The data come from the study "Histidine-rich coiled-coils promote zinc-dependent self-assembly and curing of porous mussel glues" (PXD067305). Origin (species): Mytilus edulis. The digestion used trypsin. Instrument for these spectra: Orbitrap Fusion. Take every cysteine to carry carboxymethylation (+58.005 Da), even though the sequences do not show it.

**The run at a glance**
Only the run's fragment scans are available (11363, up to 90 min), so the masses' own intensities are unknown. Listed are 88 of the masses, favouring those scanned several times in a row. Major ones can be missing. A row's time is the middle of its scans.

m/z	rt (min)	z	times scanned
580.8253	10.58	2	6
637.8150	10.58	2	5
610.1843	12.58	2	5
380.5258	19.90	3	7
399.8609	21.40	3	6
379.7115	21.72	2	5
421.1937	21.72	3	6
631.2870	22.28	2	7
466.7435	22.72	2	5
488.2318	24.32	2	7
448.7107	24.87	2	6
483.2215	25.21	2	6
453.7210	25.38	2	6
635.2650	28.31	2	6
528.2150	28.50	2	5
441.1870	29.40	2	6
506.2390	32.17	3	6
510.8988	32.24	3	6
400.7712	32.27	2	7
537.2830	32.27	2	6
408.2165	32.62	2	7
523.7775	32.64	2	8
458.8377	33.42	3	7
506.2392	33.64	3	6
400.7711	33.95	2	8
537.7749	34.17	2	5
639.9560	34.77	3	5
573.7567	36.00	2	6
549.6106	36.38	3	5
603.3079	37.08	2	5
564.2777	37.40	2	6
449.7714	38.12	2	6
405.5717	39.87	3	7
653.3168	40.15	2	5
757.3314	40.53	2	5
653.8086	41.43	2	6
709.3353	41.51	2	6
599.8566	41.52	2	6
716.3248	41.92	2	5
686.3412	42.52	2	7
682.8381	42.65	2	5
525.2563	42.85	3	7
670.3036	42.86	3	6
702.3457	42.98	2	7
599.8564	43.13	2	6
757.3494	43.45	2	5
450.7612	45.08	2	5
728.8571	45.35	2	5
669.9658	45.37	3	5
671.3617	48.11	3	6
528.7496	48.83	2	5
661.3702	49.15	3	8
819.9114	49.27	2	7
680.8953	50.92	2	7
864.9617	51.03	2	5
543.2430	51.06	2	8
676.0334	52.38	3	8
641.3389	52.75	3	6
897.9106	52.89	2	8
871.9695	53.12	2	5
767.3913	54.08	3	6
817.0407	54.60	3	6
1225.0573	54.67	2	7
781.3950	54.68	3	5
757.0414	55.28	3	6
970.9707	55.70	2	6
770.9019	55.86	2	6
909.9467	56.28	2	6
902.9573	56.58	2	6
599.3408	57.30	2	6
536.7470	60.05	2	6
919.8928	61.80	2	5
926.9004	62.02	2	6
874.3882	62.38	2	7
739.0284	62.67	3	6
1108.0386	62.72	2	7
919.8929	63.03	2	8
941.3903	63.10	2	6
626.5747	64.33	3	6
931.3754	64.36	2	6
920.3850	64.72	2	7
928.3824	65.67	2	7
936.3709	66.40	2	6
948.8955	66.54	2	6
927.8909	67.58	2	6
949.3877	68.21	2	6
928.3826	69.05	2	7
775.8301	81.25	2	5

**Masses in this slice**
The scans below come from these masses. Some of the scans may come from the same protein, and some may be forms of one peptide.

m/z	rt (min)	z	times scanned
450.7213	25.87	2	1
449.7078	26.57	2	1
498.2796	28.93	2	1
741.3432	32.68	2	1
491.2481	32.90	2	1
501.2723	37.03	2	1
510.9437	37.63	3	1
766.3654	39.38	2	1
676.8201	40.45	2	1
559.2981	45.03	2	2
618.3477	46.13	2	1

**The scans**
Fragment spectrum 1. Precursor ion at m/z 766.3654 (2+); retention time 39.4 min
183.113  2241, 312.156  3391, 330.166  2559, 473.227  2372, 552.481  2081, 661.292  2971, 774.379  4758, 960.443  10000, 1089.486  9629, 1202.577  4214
Peak assignments: 661.292 y5 | 774.379 y6 +L | 960.443 y8 +GE | 1089.486 y9 +E | 1202.577 y10 +L | 330.166 b3 +VTE | 183.113 b2-H2O | 312.156 b3-H2O | 473.227 internal TELE
Sequence: VTELEGELDNEQR (confidence 0.90)
Protein: MYH6_7 (MEDL_36671, A0A8S3SYT5)

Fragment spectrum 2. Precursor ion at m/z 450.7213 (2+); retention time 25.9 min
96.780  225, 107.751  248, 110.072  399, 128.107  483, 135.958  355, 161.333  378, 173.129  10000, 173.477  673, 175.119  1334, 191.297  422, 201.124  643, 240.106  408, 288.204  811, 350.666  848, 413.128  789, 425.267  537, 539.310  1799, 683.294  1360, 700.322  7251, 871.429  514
Peak assignments: 175.119 y1 +R | 288.204 y2 +L | 425.267 y3 +H | 539.310 y4 +N | 700.322 y5 +C | 350.666 y5++ | 201.124 b2 +SI | 683.294 y5-NH3 | 173.129 a2 | 413.128 internal CNH | 110.072 immonium H
Sequence: SICNHLR (confidence 0.99)
Protein: TAGLN (MEDL_63466, A0A8S3V391)

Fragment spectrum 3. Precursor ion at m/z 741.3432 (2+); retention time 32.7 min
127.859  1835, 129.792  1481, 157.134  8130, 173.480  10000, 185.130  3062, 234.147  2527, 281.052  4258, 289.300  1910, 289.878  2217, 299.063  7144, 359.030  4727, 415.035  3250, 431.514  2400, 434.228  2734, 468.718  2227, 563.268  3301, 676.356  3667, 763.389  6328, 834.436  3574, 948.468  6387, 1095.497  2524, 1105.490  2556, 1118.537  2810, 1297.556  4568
Peak assignments: 234.147 y2 +SK | 434.228 y4 +AE | 563.268 y5 +E | 676.356 y6 +L | 763.389 y7 +S | 834.436 y8 +A | 948.468 y9 +N | 1095.497 y10 +M[+15.9949] | 1297.556 y12 +DS | 185.130 b2 +AL | 1118.537 y11-CH4SO | 157.134 a2
Sequence: ALDSM[+15.9949]NASLEAESK (confidence 0.99)
Protein: MYH6_7 (MEDL_36671, A0A8S3SYT5)

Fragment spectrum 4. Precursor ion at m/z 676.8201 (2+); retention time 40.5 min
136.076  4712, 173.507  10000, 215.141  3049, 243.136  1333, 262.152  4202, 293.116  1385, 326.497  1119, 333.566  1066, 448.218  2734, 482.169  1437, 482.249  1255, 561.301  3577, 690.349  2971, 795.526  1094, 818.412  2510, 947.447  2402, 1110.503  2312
Peak assignments: 262.152 y2 +SR | 448.218 y4 +AD | 561.301 y5 +I | 690.349 y6 +E | 818.412 y7 +Q | 947.447 y8 +E | 1110.503 y9 +Y | 243.136 b2 +EL | 215.141 a2 | 293.116 internal YE | 136.076 immonium Y
Sequence: ELYEQEIADSR (confidence 0.99)
Protein: Intermediate filament protein (MEDL_49925, A0A8S3U9G9)

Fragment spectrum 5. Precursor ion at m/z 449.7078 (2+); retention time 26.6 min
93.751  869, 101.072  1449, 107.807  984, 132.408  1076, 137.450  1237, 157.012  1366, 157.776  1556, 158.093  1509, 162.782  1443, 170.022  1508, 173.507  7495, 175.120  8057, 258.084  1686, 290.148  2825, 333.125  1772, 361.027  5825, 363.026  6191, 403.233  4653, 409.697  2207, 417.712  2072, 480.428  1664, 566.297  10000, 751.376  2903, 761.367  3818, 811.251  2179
Peak assignments: 175.120 y1 +R | 290.148 y2 +D | 403.233 y3 +L | 566.297 y4 +Y | 751.376 y6 +GQ | 333.125 b3 +M[+15.9949]GQ | 158.093 y1-NH3 | 417.712 precursor-CH4SO++ | 101.072 immonium Q
Sequence: M[+15.9949]GQYLDR (confidence 0.99)
Protein: Eukaryotic translation initiation factor 3 subunit E,Eukaryotic translation initiation factor 3 subunit E-B,Eukaryotic translation initiation factor 3 subunit E-A (MEDL_37333, A0A8S3T0L3)

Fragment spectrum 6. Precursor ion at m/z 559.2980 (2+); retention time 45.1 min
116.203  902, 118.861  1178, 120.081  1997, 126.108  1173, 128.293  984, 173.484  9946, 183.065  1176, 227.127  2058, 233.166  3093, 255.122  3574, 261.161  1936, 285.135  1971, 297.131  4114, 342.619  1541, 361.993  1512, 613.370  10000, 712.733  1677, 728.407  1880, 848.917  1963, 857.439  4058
Peak assignments: 613.370 y5 | 728.407 y6 +D | 857.439 y7 +E | 261.161 b2 +IF | 233.166 a2 | 120.081 immonium F
Sequence: IFEDPEVIR (confidence 0.90)
Protein: Eukaryotic translation initiation factor 3 subunit E,Eukaryotic translation initiation factor 3 subunit E-B,Eukaryotic translation initiation factor 3 subunit E-A (MEDL_37333, A0A8S3T0L3)

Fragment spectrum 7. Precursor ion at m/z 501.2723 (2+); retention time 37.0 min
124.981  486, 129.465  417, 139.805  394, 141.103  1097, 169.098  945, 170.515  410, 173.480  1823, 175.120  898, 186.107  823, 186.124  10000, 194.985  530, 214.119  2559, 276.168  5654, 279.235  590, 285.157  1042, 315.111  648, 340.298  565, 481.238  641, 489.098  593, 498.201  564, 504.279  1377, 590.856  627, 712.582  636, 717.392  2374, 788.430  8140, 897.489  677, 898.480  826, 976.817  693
Peak assignments: 175.120 y1 +R | 276.168 y2 +T | 504.279 y4 +LD | 717.392 y6 +NV | 788.430 y7 +A | 214.119 b2 +NV | 285.157 b3 +A | 481.238 b5-NH3 | 186.124 a2
Sequence: NVANVLDTR (confidence 0.99)
Protein: Intermediate filament protein (MEDL_49925, A0A8S3U9G9)

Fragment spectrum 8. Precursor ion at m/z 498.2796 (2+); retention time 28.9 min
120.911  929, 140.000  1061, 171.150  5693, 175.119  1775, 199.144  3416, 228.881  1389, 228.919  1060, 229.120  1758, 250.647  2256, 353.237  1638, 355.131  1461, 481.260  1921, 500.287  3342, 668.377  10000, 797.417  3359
Peak assignments: 175.119 y1 +R | 500.287 y4 +PVE | 250.647 y4++ | 668.377 y6 +PA | 797.417 y7 +E | 199.144 b2 +VV | 171.150 a2 | 229.120 internal VE
Sequence: VVEPAPVER (confidence 0.99)
Protein: Uncharacterized protein (MEDL_27009, A0A8S3S1K2)

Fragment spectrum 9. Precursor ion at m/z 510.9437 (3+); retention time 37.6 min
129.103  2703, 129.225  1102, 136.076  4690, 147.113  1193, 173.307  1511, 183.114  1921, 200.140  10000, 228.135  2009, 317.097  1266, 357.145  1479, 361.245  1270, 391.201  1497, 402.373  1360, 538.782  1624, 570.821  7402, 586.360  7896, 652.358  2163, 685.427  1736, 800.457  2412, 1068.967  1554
Peak assignments: 147.113 y1 +K | 361.245 y3 +TL | 586.360 y5 +PQ | 685.427 y6 +V | 800.457 y7 +D | 570.821 y10++ +PDK | 652.358 y11++ +Y | 228.135 b2 +NL | 391.201 b3 +Y | 129.103 y1-H2O | 200.140 a2 | 136.076 immonium Y
Sequence: NLYPDKDVPQTLK (confidence 0.99)
Protein: Eukaryotic translation initiation factor 3 subunit E,Eukaryotic translation initiation factor 3 subunit E-B,Eukaryotic translation initiation factor 3 subunit E-A (MEDL_37333, A0A8S3T0L3)

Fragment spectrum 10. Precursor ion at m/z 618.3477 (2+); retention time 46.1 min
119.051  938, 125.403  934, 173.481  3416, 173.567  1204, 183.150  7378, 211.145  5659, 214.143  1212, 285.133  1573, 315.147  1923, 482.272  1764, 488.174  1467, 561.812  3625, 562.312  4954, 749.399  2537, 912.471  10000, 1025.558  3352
Peak assignments: 749.399 y7 | 912.471 y8 +Y | 1025.558 y9 +I | 561.812 y10++ +P | 211.145 b2 +LP | 183.150 a2 | 562.312 y10++ M+1
Sequence: LPIYTDSVISK (confidence 0.90)
Protein: MYH6_7 (MEDL_36671, A0A8S3SYT5)

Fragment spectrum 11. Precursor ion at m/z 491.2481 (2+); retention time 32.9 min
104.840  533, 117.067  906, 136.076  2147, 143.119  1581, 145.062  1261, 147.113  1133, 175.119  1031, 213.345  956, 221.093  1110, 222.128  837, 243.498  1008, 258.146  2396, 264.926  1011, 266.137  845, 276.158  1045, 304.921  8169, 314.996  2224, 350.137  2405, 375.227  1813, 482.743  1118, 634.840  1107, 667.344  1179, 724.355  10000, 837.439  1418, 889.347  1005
Peak assignments: 147.113 y1 +K | 276.158 y2 +E | 375.227 y3 +V | 724.355 y6 +GYE | 837.439 y7 +L | 145.062 b2 +SG | 258.146 b3 +L | 117.067 a2 | 482.743 precursor-NH3++ | 221.093 internal GY | 350.137 internal GYE | 136.076 immonium Y
Sequence: SGLGYEVEK (confidence 0.98)
Protein: TAGLN (MEDL_63466, A0A8S3V391)

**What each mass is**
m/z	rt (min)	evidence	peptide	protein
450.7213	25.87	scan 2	SICNHLR	TAGLN (A0A8S3V391)
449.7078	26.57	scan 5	M[+15.9949]GQYLDR	Eukaryotic translation initiation factor 3 subunit E,Eukaryotic translation initiation factor 3 subunit E-B,Eukaryotic translation initiation factor 3 subunit E-A (A0A8S3T0L3)
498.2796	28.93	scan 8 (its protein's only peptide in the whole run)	VVEPAPVER	Uncharacterized protein (A0A8S3S1K2) (rests on one peptide)
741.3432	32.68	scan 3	ALDSM[+15.9949]NASLEAESK	MYH6_7 (A0A8S3SYT5)
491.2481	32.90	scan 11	SGLGYEVEK	TAGLN (A0A8S3V391)
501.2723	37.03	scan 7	NVANVLDTR	Intermediate filament protein (A0A8S3U9G9)
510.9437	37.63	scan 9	NLYPDKDVPQTLK	Eukaryotic translation initiation factor 3 subunit E,Eukaryotic translation initiation factor 3 subunit E-B,Eukaryotic translation initiation factor 3 subunit E-A (A0A8S3T0L3)
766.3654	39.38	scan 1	VTELEGELDNEQR	MYH6_7 (A0A8S3SYT5)
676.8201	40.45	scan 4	ELYEQEIADSR	Intermediate filament protein (A0A8S3U9G9)
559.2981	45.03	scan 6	IFEDPEVIR	Eukaryotic translation initiation factor 3 subunit E,Eukaryotic translation initiation factor 3 subunit E-B,Eukaryotic translation initiation factor 3 subunit E-A (A0A8S3T0L3)
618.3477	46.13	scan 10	LPIYTDSVISK	MYH6_7 (A0A8S3SYT5)

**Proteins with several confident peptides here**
- Scans 1, 3 and 10: 3 peptides of MYH6_7 (MEDL_36671, A0A8S3SYT5). These scans cover residues 128-138, 1570-1583 and 1796-1808 of its 1920 residues.
- Scans 2 and 11: 2 peptides of TAGLN (MEDL_63466, A0A8S3V391). These scans cover residues 10-18 and 58-64 of its 166 residues.
- Scans 4 and 7: 2 peptides of Intermediate filament protein (MEDL_49925, A0A8S3U9G9). These scans cover residues 70-78 and 129-139 of its 590 residues.
- Scans 5, 6 and 9: 3 peptides of Eukaryotic translation initiation factor 3 subunit E,Eukaryotic translation initiation factor 3 subunit E-B,Eukaryotic translation initiation factor 3 subunit E-A (MEDL_37333, A0A8S3T0L3). These scans cover residues 1-7, 51-63 and 86-94 of its 540 residues.